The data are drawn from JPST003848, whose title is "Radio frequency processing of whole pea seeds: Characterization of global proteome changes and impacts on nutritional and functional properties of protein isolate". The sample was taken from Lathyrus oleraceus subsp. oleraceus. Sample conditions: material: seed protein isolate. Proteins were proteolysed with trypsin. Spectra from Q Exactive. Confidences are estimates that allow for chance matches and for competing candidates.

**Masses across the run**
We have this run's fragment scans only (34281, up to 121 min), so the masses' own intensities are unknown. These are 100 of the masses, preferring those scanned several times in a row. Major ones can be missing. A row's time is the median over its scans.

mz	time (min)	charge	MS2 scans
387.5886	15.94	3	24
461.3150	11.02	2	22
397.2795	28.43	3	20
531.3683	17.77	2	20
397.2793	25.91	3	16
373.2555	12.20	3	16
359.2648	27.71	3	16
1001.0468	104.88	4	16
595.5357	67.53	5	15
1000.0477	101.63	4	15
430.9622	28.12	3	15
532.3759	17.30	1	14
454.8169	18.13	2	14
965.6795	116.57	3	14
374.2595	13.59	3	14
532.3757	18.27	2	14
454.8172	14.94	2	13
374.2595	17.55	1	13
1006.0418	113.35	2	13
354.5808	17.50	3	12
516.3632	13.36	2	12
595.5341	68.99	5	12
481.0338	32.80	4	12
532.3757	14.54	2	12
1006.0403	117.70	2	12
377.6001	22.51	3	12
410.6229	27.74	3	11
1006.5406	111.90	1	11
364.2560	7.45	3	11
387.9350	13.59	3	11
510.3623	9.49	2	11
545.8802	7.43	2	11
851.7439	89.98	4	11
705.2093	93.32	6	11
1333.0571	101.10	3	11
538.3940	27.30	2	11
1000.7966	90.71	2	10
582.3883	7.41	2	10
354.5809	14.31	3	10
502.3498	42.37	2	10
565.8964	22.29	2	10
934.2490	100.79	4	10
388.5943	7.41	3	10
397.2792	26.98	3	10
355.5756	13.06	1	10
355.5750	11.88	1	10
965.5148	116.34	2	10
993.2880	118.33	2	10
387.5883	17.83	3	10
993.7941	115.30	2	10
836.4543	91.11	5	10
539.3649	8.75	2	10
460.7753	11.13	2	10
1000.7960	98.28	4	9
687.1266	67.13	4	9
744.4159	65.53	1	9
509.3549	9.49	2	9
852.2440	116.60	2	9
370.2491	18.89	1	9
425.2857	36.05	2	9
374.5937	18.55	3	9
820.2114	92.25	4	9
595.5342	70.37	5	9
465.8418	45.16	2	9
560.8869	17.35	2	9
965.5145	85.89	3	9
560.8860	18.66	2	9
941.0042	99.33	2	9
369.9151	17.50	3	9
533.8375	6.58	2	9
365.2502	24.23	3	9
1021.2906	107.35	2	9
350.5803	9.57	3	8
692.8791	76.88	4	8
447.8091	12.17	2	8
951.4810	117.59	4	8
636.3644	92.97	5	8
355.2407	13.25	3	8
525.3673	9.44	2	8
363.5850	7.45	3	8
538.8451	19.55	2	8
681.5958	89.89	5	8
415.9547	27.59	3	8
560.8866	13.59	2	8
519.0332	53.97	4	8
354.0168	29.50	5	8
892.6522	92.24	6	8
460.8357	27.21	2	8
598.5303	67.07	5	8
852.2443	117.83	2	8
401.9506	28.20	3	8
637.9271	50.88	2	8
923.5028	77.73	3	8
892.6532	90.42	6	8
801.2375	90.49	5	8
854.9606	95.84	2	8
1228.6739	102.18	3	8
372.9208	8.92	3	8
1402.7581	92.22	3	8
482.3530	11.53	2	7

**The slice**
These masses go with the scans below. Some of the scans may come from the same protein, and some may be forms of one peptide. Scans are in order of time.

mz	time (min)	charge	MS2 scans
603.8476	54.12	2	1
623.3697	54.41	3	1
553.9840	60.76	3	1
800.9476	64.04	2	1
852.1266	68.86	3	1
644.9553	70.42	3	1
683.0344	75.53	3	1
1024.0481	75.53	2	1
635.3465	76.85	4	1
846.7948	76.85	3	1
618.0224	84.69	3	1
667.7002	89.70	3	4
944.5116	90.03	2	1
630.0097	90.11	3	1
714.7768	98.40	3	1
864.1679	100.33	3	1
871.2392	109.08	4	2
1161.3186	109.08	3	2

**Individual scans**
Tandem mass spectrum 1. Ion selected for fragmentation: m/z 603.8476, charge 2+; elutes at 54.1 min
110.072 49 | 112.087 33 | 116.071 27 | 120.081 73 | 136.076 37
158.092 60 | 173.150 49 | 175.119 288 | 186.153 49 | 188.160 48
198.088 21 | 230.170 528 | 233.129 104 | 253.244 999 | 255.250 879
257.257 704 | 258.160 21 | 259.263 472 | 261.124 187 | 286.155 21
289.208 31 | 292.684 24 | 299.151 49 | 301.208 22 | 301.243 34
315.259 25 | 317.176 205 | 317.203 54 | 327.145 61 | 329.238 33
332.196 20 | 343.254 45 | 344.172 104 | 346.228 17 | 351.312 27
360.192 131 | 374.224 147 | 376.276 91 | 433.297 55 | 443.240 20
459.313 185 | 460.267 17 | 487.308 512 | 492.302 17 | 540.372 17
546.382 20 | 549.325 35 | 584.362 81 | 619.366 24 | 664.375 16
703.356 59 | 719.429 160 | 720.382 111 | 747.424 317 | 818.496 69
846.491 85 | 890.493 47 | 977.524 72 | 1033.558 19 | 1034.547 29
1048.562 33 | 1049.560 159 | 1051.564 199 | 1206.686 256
Candidate sequences: {"[+229.1629]-SGLPYVWR": "99%"}
Source protein: UDP-arabinopyranose mutase (KIW84_033450, A0A9D5B3S8)
Peak labels:
intact tag	230.170
b3	487.308
b5	747.424
y1	175.119
parent	1206.686
a3	459.313
a5	719.429
b2	374.224
internal-PYV	360.192
y5	720.382
y2-17	344.172
b6	846.491
b4	584.362
a6	818.496
y1-17	158.092
y5-17	703.356
b1	317.203
y7	890.493
immonium Y	136.076
immonium R-17	112.087
a1	289.208
y3-17	443.240
y3	460.267
a2	346.228

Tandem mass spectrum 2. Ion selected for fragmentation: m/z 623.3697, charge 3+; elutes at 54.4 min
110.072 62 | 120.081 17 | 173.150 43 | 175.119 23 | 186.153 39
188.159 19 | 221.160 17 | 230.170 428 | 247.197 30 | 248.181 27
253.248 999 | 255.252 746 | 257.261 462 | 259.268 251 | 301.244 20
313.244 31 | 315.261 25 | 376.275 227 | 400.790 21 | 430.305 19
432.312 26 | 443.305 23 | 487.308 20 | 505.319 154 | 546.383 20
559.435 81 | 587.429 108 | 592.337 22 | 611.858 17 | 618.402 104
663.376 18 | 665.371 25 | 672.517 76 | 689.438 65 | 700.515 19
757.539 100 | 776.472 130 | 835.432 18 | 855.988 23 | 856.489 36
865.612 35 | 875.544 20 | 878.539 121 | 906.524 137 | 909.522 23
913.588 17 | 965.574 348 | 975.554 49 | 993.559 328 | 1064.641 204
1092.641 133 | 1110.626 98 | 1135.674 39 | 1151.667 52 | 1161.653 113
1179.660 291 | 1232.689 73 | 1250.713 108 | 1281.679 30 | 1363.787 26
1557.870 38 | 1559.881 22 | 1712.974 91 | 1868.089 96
Candidate sequences: {"[+229.1629]-K[+229.1629]LGC[+45.9877]SVSALEK[+229.1629]": "90%"}
Source protein: Poly [ADP-ribose] polymerase (KIW84_074439, A0A9D4VTX5)
Peak labels:
intact tag	230.170
a5	965.574
b5	993.559
b7	1179.660
y1	376.275
a6	1064.641
y2	505.319
b4	906.524
b6	1092.641
y5	776.472
a4	878.539
b7-18	1161.653
b1	587.429
b8	1250.713
y3	618.402
b3	757.539
parent	1868.089
a1	559.435
a2	672.517
b8-18	1232.689
y4	689.438
a7	1151.667
b5-18	975.554
y10	1281.679
b9	1363.787
y6	875.544
y2-18	487.308
b2	700.515

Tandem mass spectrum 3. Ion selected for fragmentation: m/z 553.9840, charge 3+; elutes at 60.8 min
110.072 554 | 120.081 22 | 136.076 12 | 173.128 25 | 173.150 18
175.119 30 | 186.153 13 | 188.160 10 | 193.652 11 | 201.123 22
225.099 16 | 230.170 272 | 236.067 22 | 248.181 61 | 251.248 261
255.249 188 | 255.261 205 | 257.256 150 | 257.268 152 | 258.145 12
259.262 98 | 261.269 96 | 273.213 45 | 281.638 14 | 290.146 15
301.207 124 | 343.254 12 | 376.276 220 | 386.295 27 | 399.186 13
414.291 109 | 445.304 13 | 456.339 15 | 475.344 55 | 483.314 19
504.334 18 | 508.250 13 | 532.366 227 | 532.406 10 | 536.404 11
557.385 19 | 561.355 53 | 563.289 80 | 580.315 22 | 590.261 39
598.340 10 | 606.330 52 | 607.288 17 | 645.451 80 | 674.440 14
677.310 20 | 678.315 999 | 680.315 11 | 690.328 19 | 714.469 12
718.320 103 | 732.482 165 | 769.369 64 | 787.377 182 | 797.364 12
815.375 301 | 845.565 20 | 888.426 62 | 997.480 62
Candidate sequences: {"[+229.1629]-AIC[+45.9877]DHLSLGVK[+229.1629]": "90%"}
Source protein: UDP-arabinopyranose mutase (KIW84_033450, A0A9D5B3S8)
Peak labels:
b4	678.315
immonium H	110.072
b5	815.375
intact tag	230.170
y3	532.366
y1	376.276
a5	787.377
y5	732.482
b1	301.207
b2	414.291
b3	563.289
y4	645.451
b7-18	997.480
y2	475.344
a1	273.213
a2	386.295
internal-LS-28	173.128
internal-LS	201.123
y6	845.565
b5-18^2	399.186
b7^2	508.250
internal-SLG	258.145
b5-18	797.364
y5-18	714.469

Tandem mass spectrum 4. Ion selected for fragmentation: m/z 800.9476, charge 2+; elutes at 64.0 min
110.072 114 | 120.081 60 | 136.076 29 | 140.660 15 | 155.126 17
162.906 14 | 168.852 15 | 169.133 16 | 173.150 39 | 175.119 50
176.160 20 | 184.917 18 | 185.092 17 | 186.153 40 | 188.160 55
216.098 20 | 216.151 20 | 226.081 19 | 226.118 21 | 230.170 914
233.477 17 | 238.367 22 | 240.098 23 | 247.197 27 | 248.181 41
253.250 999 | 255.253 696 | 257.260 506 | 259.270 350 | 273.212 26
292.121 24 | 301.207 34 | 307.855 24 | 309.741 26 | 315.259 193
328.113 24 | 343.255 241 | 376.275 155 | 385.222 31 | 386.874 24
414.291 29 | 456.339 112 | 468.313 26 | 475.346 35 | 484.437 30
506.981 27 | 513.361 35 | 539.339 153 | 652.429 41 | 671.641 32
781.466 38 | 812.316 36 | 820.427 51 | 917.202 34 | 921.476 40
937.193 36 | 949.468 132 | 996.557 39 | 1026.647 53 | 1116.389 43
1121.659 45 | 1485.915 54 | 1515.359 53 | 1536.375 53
Candidate sequences: {"[+229.1629]-ILC[+45.9877]SQEIYK[+229.1629]": "90%"}
Source protein: Poly [ADP-ribose] polymerase (KIW84_074439, A0A9D4VTX5)
Peak labels:
intact tag	230.170
b1	343.255
a1	315.259
y1	376.275
y2	539.339
b6	949.468
b2	456.339
b5	820.427
y3	652.429
a6	921.476
y6	996.557
y4	781.466
immonium Y	136.076

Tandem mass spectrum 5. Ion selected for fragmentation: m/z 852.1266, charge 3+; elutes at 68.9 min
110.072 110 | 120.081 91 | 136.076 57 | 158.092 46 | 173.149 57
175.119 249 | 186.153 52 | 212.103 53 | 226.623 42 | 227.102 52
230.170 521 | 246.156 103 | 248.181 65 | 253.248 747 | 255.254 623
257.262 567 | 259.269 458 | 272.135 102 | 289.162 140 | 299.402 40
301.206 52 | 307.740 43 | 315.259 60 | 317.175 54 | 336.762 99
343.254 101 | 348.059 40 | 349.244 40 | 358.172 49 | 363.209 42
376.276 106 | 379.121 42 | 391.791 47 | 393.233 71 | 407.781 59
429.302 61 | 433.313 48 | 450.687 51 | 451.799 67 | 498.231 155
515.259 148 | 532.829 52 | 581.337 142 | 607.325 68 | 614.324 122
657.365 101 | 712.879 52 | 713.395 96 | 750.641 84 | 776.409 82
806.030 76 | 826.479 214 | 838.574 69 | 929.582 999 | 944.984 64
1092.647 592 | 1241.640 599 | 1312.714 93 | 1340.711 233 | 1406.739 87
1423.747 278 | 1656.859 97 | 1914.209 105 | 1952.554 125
Candidate sequences: {"[+229.1629]-K[+229.1629]INDYC[+45.9877]VM[+15.9949]QLIVVPENR": "90%"}
Source protein: Poly [ADP-ribose] polymerase (KIW84_074439, A0A9D4VTX5)
Peak labels:
b4	929.582
b6	1241.640
b5	1092.647
intact tag	230.170
b8-64	1423.747
y1	175.119
b7	1340.711
y7	826.479
y4-17	498.231
y4	515.259
y2	289.162
y5	614.324
y2-17	272.135
y11^2	657.365
y6	713.395
a7	1312.714
b3^2	407.781
immonium Y	136.076
y1-17	158.092

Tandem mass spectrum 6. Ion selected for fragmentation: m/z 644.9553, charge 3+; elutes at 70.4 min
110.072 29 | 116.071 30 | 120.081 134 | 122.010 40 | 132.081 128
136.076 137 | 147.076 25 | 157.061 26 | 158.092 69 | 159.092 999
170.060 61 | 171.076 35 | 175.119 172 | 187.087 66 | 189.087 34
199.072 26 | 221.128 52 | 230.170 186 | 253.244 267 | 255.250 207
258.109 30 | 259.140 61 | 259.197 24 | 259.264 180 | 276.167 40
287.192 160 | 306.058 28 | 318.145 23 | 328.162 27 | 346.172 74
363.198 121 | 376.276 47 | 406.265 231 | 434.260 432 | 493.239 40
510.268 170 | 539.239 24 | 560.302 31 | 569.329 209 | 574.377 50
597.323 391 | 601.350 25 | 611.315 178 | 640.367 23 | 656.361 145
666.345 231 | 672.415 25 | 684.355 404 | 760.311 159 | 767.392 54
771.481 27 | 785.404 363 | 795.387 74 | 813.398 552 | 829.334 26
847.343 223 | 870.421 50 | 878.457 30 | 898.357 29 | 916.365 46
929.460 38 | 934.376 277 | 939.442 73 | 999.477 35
Candidate sequences: {"[+229.1629]-GFYSEWSSC[+45.9877]TFSTR": "90%"}
Source protein: Poly [ADP-ribose] polymerase (KIW84_074439, A0A9D4VTX5)
Peak labels:
immonium W	159.092
b5	813.398
b2	434.260
b4	684.355
b3	597.323
a5	785.404
y8	934.376
a2	406.265
b4-18	666.345
y7	847.343
a3	569.329
intact tag	230.170
y5	611.315
y1	175.119
y4	510.268
b1	287.192
y6	760.311
a4	656.361
immonium Y	136.076
immonium F	120.081
y3	363.198
y3-17	346.172
b5-18	795.387
y1-17	158.092
y2-17	259.140
y8-18	916.365
y2	276.167
y4-17	493.239
internal-ST-18	171.076
b6	999.477
internal-ST	189.087
y7-18	829.334
a1	259.197

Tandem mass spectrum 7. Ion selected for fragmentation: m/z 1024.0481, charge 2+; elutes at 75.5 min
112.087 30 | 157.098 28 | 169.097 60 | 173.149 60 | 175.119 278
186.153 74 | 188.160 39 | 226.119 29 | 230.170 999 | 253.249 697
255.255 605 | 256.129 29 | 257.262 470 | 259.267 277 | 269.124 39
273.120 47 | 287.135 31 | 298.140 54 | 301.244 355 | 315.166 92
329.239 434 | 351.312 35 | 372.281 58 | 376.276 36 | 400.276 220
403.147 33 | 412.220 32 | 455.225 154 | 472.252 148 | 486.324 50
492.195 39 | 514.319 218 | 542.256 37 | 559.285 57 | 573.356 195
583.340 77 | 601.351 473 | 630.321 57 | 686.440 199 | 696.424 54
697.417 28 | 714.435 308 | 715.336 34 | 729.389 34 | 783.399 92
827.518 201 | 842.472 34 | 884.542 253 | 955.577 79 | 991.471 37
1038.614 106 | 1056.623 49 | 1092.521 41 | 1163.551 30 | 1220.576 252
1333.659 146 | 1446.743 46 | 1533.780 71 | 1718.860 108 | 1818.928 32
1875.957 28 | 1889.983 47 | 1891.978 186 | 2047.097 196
Candidate sequences: {"[+229.1629]-VANSIIGATC[+45.9877]LVASPAER": "90%"}
Source protein: Poly [ADP-ribose] polymerase (KIW84_074439, A0A9D4VTX5)
Peak labels:
intact tag	230.170
b4	601.351
b1	329.239
a1	301.244
b5	714.435
y1	175.119
b7	884.542
y12	1220.576
b2	400.276
b3	514.319
b6	827.518
a5	686.440
parent	2047.097
a4	573.356
y4-17	455.225
y4	472.252
y13	1333.659
y17	1718.860
b9-18	1038.614
internal-NSI	315.166
b8	955.577
b4-18	583.340
y15	1533.780
internal-PA	169.097
a2	372.281
y6	630.321
y5	559.285
b5-18	696.424
internal-PAE	298.140
a3	486.324
b9	1056.623
internal-ANS	273.120
y14	1446.743
y10	1092.521
y9	991.471
y5-17	542.256
y7	729.389
y8	842.472
y2-17	287.135
immonium R-17	112.087
y11	1163.551
internal-ASP	256.129

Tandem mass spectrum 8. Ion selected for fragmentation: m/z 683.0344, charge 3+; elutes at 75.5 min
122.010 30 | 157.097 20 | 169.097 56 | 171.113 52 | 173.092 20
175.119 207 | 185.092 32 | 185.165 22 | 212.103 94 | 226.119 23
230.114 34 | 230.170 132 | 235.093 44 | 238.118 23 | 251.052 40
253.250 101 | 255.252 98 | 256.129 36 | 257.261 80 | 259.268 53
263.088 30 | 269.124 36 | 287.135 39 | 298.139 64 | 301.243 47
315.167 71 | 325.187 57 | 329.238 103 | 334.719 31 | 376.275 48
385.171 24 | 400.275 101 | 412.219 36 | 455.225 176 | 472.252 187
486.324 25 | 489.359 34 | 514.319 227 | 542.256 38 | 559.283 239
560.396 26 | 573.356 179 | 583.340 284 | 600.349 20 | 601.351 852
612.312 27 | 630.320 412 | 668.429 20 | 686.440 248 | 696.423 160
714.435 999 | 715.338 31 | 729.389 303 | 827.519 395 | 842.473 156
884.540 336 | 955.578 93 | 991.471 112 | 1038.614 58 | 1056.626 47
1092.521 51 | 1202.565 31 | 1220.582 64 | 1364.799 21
Same neutral mass as scan 7, at another charge and at about the same time. Shared peaks include that scan's y4, y5, y6, y7, y8, y9, y10 and y12.
Candidate sequences: {"[+229.1629]-VANSIIGATC[+45.9877]LVASPAER": "90%"}
Source protein: Poly [ADP-ribose] polymerase (KIW84_074439, A0A9D4VTX5)
Peak labels:
b5	714.435
b4	601.351
y6	630.320
b6	827.519
b7	884.540
y7	729.389
b4-18	583.340
a5	686.440
y5	559.283
b3	514.319
y1	175.119
y4	472.252
a4	573.356
y4-17	455.225
b5-18	696.423
y8	842.473
intact tag	230.170
y9	991.471
b1	329.238
b2	400.275
internal-GAT-18	212.103
b8	955.578
internal-NSI	315.167
y12	1220.582
internal-PAE	298.139
b9-18	1038.614
internal-PA	169.097
internal-IG	171.113
y10	1092.521
a1	301.243
b9	1056.626
internal-C[+45.9877]L-28	235.093
internal-TC[+45.9877]	251.052
y2-17	287.135
y5-17	542.256
internal-ASP	256.129
internal-GAT	230.114
internal-SP	185.092
y12-18	1202.565
internal-C[+45.9877]L	263.088
y6-18	612.312
a3	486.324
internal-SPAE	385.171
internal-ASP-18	238.118
internal-SP-28	157.097
internal-AT	173.092

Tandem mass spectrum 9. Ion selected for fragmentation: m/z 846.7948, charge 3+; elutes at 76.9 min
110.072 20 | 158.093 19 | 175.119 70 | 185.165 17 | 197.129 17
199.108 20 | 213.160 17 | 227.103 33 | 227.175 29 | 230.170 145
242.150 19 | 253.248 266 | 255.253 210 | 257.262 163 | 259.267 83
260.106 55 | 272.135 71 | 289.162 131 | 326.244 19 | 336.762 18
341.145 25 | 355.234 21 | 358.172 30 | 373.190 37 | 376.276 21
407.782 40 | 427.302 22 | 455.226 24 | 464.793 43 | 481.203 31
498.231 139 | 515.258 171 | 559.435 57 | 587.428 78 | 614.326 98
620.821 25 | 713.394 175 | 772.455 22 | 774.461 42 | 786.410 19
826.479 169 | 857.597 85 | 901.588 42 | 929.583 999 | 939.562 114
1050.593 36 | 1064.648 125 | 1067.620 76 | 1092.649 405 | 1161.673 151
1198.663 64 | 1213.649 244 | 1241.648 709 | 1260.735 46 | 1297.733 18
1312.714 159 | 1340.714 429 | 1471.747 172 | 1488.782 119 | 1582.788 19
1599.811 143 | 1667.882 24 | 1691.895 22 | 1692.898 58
Compared with scan 5, this peptide measures about 16.00 Da lighter. Recurring here: that scan's b6, b7, y1, y2, y4, y5, y6 and y7.
Candidate sequences: {"[+229.1629]-K[+229.1629]INDYC[+45.9877]VMQLIVVPENR": "90%"}
Source protein: Poly [ADP-ribose] polymerase (KIW84_074439, A0A9D4VTX5)
Peak labels:
b4	929.583
b6	1241.648
b7	1340.714
b5	1092.649
a6	1213.649
y6	713.394
b8	1471.747
y4	515.258
y7	826.479
a7	1312.714
intact tag	230.170
b9	1599.811
y4-17	498.231
y2	289.162
a5	1064.648
y8	939.562
y5	614.326
b1	587.428
y9	1067.620
y2-17	272.135
y1	175.119
y10	1198.663
a1	559.435
internal-MQ	260.106
a4	901.588
b3^2	407.782
internal-MQL	373.190
y9-17	1050.593
internal-PE	227.103
internal-LI	227.175
internal-PEN	341.145
internal-QLI	355.234
internal-PE-28	199.108
internal-LIV	326.244
b9-17	1582.788
internal-QL	242.150
y1-17	158.093
y11	1297.733
internal-IV	213.160
internal-VP	197.129
internal-IV-28	185.165

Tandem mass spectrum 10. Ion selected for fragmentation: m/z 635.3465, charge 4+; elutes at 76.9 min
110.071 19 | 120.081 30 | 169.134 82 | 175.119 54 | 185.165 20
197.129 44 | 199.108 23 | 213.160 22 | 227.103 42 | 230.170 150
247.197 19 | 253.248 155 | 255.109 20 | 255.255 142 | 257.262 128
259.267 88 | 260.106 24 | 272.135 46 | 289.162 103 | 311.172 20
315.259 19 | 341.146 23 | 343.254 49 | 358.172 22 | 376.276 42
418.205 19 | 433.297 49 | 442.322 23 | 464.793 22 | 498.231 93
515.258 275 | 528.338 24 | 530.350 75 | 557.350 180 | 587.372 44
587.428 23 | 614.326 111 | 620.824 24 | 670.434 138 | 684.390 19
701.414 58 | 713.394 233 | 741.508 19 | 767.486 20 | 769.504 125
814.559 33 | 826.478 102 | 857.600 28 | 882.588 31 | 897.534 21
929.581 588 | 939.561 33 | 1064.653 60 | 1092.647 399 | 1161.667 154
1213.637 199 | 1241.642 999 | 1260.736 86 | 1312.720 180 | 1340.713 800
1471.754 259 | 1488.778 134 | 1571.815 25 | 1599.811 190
Same neutral mass as scan 9, in a different charge state and at about the same time. The peaks in common include that scan's b9, y1, y2, y4, y5, y6, y7 and y8.
Candidate sequences: {"[+229.1629]-K[+229.1629]INDYC[+45.9877]VMQLIVVPENR": "90%"}
Source protein: Poly [ADP-ribose] polymerase (KIW84_074439, A0A9D4VTX5)
Peak labels:
b6	1241.642
b7	1340.713
b4	929.581
b5	1092.647
y4	515.258
b8	1471.754
y6	713.394
b9	1599.811
a7	1312.720
intact tag	230.170
y5	614.326
y2	289.162
y7	826.478
y4-17	498.231
internal-VP-28	169.134
a5	1064.653
y1	175.119
y2-17	272.135
internal-VP	197.129
internal-PE	227.103
y8	939.561
b3	814.559
a9	1571.815
internal-MQ	260.106
b1	587.428
internal-PEN	341.146
internal-PE-28	199.108
internal-IV	213.160
internal-IV-28	185.165
y3	418.205

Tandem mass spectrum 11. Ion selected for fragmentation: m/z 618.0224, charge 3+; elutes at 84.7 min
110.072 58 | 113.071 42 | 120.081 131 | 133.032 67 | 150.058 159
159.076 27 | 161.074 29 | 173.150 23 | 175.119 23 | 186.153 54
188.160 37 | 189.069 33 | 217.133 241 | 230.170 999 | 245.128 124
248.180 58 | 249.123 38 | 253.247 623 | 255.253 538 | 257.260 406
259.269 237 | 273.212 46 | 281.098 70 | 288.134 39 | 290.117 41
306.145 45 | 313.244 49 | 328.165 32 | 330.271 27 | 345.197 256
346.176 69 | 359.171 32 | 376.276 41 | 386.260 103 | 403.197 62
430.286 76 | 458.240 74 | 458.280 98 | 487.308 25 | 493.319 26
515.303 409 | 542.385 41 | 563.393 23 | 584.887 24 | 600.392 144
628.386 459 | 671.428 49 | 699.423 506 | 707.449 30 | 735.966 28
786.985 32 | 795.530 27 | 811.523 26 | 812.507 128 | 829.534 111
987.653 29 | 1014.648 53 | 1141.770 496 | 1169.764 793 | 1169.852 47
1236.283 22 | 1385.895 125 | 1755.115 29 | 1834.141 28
Candidate sequences: {"[+229.1629]-DLGLAIK[+229.1629]PFTGMM": "99%"}
Source protein: Poly [ADP-ribose] polymerase (KIW84_074439, A0A9D4VTX5)
Peak labels:
intact tag	230.170
b7	1169.764
b5	699.423
a7	1141.770
b4	628.386
b3	515.303
b1	345.197
y1	150.058
a4	600.392
immonium F	120.081
b6	812.507
b2	458.280
a2	430.286
y2	281.098
internal-PFT	346.176
internal-PFTG	403.197
a5	671.428
internal-FTG	306.145
internal-TGM	290.117
internal-AIK[+229.1629]	542.385
internal-FTG-18	288.134
internal-PFT-18	328.165
b9^2	707.449
a3	487.308

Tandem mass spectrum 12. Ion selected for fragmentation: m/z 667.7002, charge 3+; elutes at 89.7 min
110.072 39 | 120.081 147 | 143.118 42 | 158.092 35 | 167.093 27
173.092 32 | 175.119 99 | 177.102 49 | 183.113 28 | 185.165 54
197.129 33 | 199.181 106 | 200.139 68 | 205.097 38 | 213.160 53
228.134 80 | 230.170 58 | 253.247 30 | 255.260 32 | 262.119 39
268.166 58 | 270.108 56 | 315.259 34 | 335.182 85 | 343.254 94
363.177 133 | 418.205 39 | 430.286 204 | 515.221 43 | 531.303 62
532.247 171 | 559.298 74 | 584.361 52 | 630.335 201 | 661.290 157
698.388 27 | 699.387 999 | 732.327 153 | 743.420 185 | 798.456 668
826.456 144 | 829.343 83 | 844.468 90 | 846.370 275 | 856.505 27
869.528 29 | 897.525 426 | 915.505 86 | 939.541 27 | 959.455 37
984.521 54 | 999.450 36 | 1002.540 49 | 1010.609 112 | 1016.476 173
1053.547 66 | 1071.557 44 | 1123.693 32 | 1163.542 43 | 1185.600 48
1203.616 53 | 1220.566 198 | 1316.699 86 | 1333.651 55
Candidate sequences: {"[+229.1629]-HQRFNSSWVVRAER": "50%"}
Source protein: cytochrome-c oxidase (KIW84_010632, A0A9D5BEB3), if the peptide is right
Peak labels:
b4	798.456
immonium F	120.081
y1	175.119
y7	915.505
y4	531.303
intact tag	230.170
y11-17	1333.651
y8-18	984.521
y10	1203.616
y8	1002.540
y10-18	1185.600
y9-18	1071.557
immonium H	110.072
y1-17	158.092

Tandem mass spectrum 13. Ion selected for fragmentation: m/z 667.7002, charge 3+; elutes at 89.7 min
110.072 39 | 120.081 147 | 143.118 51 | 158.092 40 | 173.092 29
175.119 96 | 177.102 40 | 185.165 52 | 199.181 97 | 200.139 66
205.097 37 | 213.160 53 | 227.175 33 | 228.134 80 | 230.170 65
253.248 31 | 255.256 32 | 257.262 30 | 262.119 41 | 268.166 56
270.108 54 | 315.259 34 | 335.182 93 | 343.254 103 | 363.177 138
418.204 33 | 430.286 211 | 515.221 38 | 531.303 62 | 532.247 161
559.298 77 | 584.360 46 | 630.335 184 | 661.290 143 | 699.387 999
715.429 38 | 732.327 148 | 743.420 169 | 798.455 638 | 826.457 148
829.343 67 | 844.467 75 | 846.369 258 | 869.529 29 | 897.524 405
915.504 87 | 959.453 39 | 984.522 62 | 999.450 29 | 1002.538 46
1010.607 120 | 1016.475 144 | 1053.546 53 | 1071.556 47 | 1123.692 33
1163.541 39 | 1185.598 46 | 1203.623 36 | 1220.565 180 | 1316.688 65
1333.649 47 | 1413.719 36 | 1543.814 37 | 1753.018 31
Candidate sequences: {"[+229.1629]-HQRFNSSWVVRAER": "50%"}
Source protein: cytochrome-c oxidase (KIW84_010632, A0A9D5BEB3), if the peptide is right
Peak labels:
b4	798.455
immonium F	120.081
y1	175.119
y7	915.504
intact tag	230.170
y4	531.303
y8-18	984.522
y11-17	1333.649
y9-18	1071.556
y8	1002.538
y10-18	1185.598
y1-17	158.092
immonium H	110.072
y10	1203.623

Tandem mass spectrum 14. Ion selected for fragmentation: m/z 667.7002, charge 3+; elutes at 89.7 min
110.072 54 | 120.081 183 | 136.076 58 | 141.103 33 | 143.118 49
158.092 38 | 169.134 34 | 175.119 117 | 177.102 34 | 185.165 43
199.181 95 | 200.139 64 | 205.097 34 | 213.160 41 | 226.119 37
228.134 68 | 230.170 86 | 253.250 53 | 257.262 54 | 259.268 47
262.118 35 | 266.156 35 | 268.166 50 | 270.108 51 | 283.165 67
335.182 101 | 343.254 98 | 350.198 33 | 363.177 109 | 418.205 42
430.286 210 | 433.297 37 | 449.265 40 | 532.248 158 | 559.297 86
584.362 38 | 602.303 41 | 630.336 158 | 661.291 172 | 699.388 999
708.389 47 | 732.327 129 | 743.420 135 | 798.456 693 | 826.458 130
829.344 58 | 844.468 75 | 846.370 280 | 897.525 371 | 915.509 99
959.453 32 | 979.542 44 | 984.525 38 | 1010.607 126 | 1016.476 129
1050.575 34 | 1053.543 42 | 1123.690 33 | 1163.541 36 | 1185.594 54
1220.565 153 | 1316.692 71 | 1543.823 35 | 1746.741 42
Candidate sequences: {"[+229.1629]-HQRFNSSWVVRAER": "20%", "[+229.1629]-IEDGVTSTGQRPQRAR picked at isotope +1": "10%"}
Source protein: cytochrome-c oxidase (KIW84_010632, A0A9D5BEB3), if the peptide is right
Peak labels for the first candidate:
b4	798.456
immonium F	120.081
y1	175.119
y7	915.509
intact tag	230.170
y10-18	1185.594
immonium H	110.072
y10^2	602.303
y7-18^2	449.265
y1-17	158.092
y8-18	984.525
y4^2	266.156

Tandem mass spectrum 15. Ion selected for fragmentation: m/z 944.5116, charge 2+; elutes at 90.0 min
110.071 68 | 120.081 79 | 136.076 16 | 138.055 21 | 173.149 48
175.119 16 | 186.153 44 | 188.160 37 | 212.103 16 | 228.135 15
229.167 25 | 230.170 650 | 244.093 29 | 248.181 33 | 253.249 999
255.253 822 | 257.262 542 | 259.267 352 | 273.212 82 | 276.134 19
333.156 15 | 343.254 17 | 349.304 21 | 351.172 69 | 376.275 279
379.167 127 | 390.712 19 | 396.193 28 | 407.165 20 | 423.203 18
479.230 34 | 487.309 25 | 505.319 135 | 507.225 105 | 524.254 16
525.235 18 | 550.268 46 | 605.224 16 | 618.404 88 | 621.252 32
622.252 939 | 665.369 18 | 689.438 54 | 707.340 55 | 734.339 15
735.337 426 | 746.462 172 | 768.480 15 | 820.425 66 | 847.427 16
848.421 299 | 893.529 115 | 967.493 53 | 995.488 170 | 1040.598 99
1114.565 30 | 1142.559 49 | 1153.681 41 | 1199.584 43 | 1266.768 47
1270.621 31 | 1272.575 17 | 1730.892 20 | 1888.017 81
Candidate sequences: {"[+229.1629]-C[+45.9877]QDLLFFGALEK[+229.1629]": "90%"}
Source protein: Poly [ADP-ribose] polymerase (KIW84_074439, A0A9D4VTX5)
Peak labels:
b3	622.252
intact tag	230.170
b4	735.337
b5	848.421
y1	376.275
y5	746.462
b6	995.488
y2	505.319
b1	379.167
y6	893.529
b2	507.225
y7	1040.598
y3	618.404
parent	1888.017
immonium F	120.081
a1	351.172
a5	820.425
a4	707.340
y4	689.438
a6	967.493
b7	1142.559
y9	1266.768
b8	1199.584
y8	1153.681
a2	479.230
b9	1270.621
a7	1114.565
internal-QD	244.093
y2-18	487.309
internal-FGA	276.134
internal-FFGA	423.203
b3-17	605.224

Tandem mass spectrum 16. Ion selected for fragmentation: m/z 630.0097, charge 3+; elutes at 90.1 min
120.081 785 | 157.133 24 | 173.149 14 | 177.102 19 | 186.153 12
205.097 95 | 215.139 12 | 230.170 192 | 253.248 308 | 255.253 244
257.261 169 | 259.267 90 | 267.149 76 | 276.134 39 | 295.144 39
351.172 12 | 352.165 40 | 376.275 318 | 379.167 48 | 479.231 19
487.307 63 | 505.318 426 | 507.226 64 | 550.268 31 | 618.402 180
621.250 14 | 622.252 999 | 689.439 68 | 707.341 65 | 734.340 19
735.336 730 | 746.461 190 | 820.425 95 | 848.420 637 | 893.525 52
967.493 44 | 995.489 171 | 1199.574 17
Same neutral mass as scan 15, at another charge and at about the same time. Shared peaks include that scan's b6, b8, y1, y2, y3, y4, y5 and y6.
Candidate sequences: {"[+229.1629]-C[+45.9877]QDLLFFGALEK[+229.1629]": "90%"}
Source protein: Poly [ADP-ribose] polymerase (KIW84_074439, A0A9D4VTX5)
Peak labels:
b3	622.252
immonium F	120.081
b4	735.336
b5	848.420
y2	505.318
y1	376.275
intact tag	230.170
y5	746.461
y3	618.402
b6	995.489
internal-FG	205.097
a5	820.425
internal-FF-28	267.149
y4	689.439
a4	707.341
b2	507.226
y2-18	487.307
y6	893.525
b1	379.167
a6	967.493
internal-FFG	352.165
internal-FF	295.144
internal-FGA	276.134
internal-FG-28	177.102
a2	479.231
b8	1199.574
a1	351.172

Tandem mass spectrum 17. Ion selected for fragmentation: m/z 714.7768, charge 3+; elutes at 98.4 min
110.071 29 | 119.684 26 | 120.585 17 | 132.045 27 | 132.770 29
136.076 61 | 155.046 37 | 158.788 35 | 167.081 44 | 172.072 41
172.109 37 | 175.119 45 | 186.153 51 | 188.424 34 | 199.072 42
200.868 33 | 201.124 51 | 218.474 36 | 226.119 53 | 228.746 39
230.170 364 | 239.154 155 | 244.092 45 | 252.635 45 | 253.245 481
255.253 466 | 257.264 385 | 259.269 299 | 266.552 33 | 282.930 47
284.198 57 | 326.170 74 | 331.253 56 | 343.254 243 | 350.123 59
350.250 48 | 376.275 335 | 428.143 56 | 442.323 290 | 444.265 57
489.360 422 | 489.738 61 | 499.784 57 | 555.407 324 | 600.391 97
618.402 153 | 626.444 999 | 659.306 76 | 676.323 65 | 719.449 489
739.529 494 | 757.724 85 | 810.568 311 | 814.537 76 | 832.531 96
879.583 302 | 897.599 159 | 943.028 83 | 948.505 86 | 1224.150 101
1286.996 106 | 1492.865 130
Candidate sequences: {"[+229.1629]-LVLAIASLGNEITELK[+229.1629]": "99%"}
Source protein: Poly [ADP-ribose] polymerase (KIW84_074439, A0A9D4VTX5)
Peak labels:
b4	626.444
b5	739.529
y4	719.449
y2	489.360
intact tag	230.170
y1	376.275
b3	555.407
b6	810.568
b7-18	879.583
b2	442.323
b1	343.254
b7	897.599
y3	618.402
y3-18	600.391
y5	832.531
internal-VLA	284.198
internal-SL	201.124
internal-NE	244.092
internal-GN	172.072

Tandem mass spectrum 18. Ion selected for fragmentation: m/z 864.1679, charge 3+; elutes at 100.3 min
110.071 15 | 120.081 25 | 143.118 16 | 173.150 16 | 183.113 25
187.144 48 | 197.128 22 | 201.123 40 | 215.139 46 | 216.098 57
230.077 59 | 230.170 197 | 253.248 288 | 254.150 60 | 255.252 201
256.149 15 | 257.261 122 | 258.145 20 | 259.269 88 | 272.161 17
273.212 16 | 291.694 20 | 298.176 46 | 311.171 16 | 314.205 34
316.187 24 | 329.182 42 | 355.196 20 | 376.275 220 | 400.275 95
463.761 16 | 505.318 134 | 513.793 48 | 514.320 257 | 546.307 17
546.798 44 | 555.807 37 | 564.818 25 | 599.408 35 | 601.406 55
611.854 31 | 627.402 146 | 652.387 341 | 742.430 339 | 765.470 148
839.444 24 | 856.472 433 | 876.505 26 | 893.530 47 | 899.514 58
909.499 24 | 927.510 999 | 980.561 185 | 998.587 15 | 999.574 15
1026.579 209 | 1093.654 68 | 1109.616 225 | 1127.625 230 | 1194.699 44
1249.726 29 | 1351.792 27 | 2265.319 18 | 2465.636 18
Candidate sequences: {"[+229.1629]-AVNIDNAVTLTGVISQIFEK[+229.1629]": "99%"}
Source protein: Eukaryotic translation initiation factor 4G (KIW84_034842, A0A9D4Y4Z5)
Peak labels:
b7	927.510
b6	856.472
y3	652.387
b5	742.430
b3	514.320
b9	1127.625
b9-18	1109.616
y1	376.275
b8	1026.579
intact tag	230.170
y6	980.561
y4	765.470
b4	627.402
y2	505.318
b2	400.275
y7	1093.654
internal-AVT-18	254.150
internal-DN	230.077
a7	899.514
internal-SQ	216.098
internal-TL-28	187.144
y5	893.530
internal-TLT-18	298.176
internal-TL	215.139
internal-ISQ	329.182
internal-VT	201.123
a4	599.408
internal-VTL	314.205
y9	1249.726
y5-17	876.505
internal-VT-18	183.113
immonium F	120.081
b7-18	909.499
internal-TLT	316.187
b6-17	839.444
internal-TL-18	197.128
internal-TGV	258.145
internal-AVT	272.161
internal-ISQ-18	311.171
a1	273.212
a8	998.587

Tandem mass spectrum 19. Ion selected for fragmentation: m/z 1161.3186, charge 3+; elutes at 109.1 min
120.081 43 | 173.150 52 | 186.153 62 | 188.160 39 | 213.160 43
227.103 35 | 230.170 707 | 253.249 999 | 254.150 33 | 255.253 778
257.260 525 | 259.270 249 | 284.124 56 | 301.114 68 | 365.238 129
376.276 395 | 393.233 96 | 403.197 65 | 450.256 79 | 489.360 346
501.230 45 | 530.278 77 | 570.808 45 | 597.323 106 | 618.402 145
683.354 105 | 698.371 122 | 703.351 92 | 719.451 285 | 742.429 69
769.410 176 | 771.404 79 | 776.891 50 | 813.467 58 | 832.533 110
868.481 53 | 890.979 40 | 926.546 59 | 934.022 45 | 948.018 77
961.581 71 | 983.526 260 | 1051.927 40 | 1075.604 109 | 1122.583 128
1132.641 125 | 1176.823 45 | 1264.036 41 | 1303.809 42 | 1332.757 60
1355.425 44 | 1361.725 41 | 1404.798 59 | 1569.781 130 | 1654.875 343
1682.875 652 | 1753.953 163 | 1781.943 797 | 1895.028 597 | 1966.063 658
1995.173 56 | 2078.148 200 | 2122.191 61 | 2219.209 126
Compared with scan 17, this peptide measures about 1339.63 Da heavier. The peaks in common include scan 17's y1, y2, y3, y4 and y5. Shifted by that mass: scan 17's b1 to 1682.875 (b13 here), b2 to 1781.943 (b14 here), b3 to 1895.028 (b15 here), b4 to 1966.063 (b16 here).
Candidate sequences: {"[+229.1629]-YGFTAVDRPEGFLVLAIASLGNEITELK[+229.1629]": "99%"}
Source protein: Poly [ADP-ribose] polymerase (KIW84_074439, A0A9D4VTX5)
Peak labels:
b14	1781.943
intact tag	230.170
b16	1966.063
b13	1682.875
b15	1895.028
y1	376.276
y2	489.360
a13	1654.875
y4	719.451
b5	769.410
a14	1753.953
y3	618.402
b12	1569.781
a1	365.238
b8-17	1122.583
b19-18	2219.209
y8	1132.641
b4	698.371
y5	832.533
b3	597.323
b10^2	683.354
b1	393.233
b11-17^2	703.351
b2	450.256
b15^2	948.018
y6	961.581
internal-GNE	301.114
y10	1332.757
internal-PEG	284.124
b6	868.481
b12-17^2	776.891
immonium F	120.081
internal-LV	213.160
internal-PE	227.103

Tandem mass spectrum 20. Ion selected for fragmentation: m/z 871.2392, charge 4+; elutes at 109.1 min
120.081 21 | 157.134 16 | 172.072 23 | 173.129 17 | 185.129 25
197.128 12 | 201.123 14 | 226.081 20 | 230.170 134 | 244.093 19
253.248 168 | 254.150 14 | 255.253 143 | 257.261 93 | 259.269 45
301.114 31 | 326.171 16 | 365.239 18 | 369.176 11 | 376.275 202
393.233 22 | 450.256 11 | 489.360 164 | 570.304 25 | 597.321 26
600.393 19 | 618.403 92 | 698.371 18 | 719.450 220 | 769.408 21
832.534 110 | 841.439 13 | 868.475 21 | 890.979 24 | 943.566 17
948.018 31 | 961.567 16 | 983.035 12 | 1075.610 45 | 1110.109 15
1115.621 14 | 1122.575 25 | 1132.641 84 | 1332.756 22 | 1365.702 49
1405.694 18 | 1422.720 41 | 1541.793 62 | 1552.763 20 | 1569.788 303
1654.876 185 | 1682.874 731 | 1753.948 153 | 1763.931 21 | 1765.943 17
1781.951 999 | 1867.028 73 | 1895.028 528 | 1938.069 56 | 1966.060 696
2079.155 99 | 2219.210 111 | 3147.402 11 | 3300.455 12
The same neutral mass as scan 19, at another charge and at about the same time. Recurring here: scan 19's b16, y1, y2, y3, y4, y5, y8 and y10.
Candidate sequences: {"[+229.1629]-YGFTAVDRPEGFLVLAIASLGNEITELK[+229.1629]": "99%"}
Source protein: Poly [ADP-ribose] polymerase (KIW84_074439, A0A9D4VTX5)
Peak labels:
b14	1781.951
b13	1682.874
b16	1966.060
b15	1895.028
b12	1569.788
y4	719.450
y1	376.275
a13	1654.876
y2	489.360
a14	1753.948
intact tag	230.170
b19-18	2219.210
y5	832.534
b17	2079.155
y3	618.403
y8	1132.641
a15	1867.028
a12	1541.793
a16	1938.069
b10	1365.702
y7	1075.610
b11	1422.720
b15^2	948.018
internal-GNE	301.114
b3	597.321
internal-LA	185.129
b8-17	1122.575
b8^2	570.304
internal-GN	172.072
y10	1332.756
b1	393.233
b6	868.475
b5	769.408
immonium F	120.081
b14-18	1763.931
b12-17	1552.763
internal-NE-18	226.081
internal-NE	244.093
y3-18	600.393
a1	365.239
b4	698.371
b11-17	1405.694
y6-18	943.566
internal-SL-28	173.129
internal-LA-28	157.134
b19-18^2	1110.109
y8-17	1115.621
internal-SL	201.123
b2	450.256

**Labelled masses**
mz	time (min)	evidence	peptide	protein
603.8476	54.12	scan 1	[+229.1629]-SGLPYVWR	UDP-arabinopyranose mutase (A0A9D5B3S8)
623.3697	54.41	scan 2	[+229.1629]-K[+229.1629]LGC[+45.9877]SVSALEK[+229.1629]	Poly [ADP-ribose] polymerase (A0A9D4VTX5)
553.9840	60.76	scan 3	[+229.1629]-AIC[+45.9877]DHLSLGVK[+229.1629]	UDP-arabinopyranose mutase (A0A9D5B3S8)
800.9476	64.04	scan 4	[+229.1629]-ILC[+45.9877]SQEIYK[+229.1629]	Poly [ADP-ribose] polymerase (A0A9D4VTX5)
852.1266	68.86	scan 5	[+229.1629]-K[+229.1629]INDYC[+45.9877]VM[+15.9949]QLIVVPENR	Poly [ADP-ribose] polymerase (A0A9D4VTX5)
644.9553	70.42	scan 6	[+229.1629]-GFYSEWSSC[+45.9877]TFSTR	Poly [ADP-ribose] polymerase (A0A9D4VTX5)
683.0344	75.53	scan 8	[+229.1629]-VANSIIGATC[+45.9877]LVASPAER	Poly [ADP-ribose] polymerase (A0A9D4VTX5)
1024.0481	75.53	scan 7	[+229.1629]-VANSIIGATC[+45.9877]LVASPAER	Poly [ADP-ribose] polymerase (A0A9D4VTX5)
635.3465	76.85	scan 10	[+229.1629]-K[+229.1629]INDYC[+45.9877]VMQLIVVPENR	Poly [ADP-ribose] polymerase (A0A9D4VTX5)
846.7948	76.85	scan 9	[+229.1629]-K[+229.1629]INDYC[+45.9877]VMQLIVVPENR	Poly [ADP-ribose] polymerase (A0A9D4VTX5)
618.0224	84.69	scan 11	[+229.1629]-DLGLAIK[+229.1629]PFTGMM	Poly [ADP-ribose] polymerase (A0A9D4VTX5)
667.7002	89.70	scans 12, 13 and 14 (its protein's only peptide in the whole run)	[+229.1629]-HQRFNSSWVVRAER (uncertain)	cytochrome-c oxidase (A0A9D5BEB3), if the peptide is right (rests on one peptide)
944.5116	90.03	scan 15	[+229.1629]-C[+45.9877]QDLLFFGALEK[+229.1629]	Poly [ADP-ribose] polymerase (A0A9D4VTX5)
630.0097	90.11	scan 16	[+229.1629]-C[+45.9877]QDLLFFGALEK[+229.1629]	Poly [ADP-ribose] polymerase (A0A9D4VTX5)
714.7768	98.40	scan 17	[+229.1629]-LVLAIASLGNEITELK[+229.1629]	Poly [ADP-ribose] polymerase (A0A9D4VTX5)
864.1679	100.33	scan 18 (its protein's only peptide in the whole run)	[+229.1629]-AVNIDNAVTLTGVISQIFEK[+229.1629]	Eukaryotic translation initiation factor 4G (A0A9D4Y4Z5) (rests on one peptide)
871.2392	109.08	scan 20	[+229.1629]-YGFTAVDRPEGFLVLAIASLGNEITELK[+229.1629]	Poly [ADP-ribose] polymerase (A0A9D4VTX5)
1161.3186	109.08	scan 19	[+229.1629]-YGFTAVDRPEGFLVLAIASLGNEITELK[+229.1629]	Poly [ADP-ribose] polymerase (A0A9D4VTX5)

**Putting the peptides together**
- Scans 1 and 3: 2 peptides of UDP-arabinopyranose mutase (KIW84_033450, A0A9D5B3S8). These scans cover residues 248-266 of its 347 residues.
- Scans 2, 4, 5, 6, 7, 8, 9, 10, 11, 15, 16, 17, 19 and 20: 9 peptides of Poly [ADP-ribose] polymerase (KIW84_074439, A0A9D4VTX5). These scans cover residues 100-111, 130-143, 180-192, 217-234, 346-362, 463-471, 586-596 and 699-726 of its 813 residues.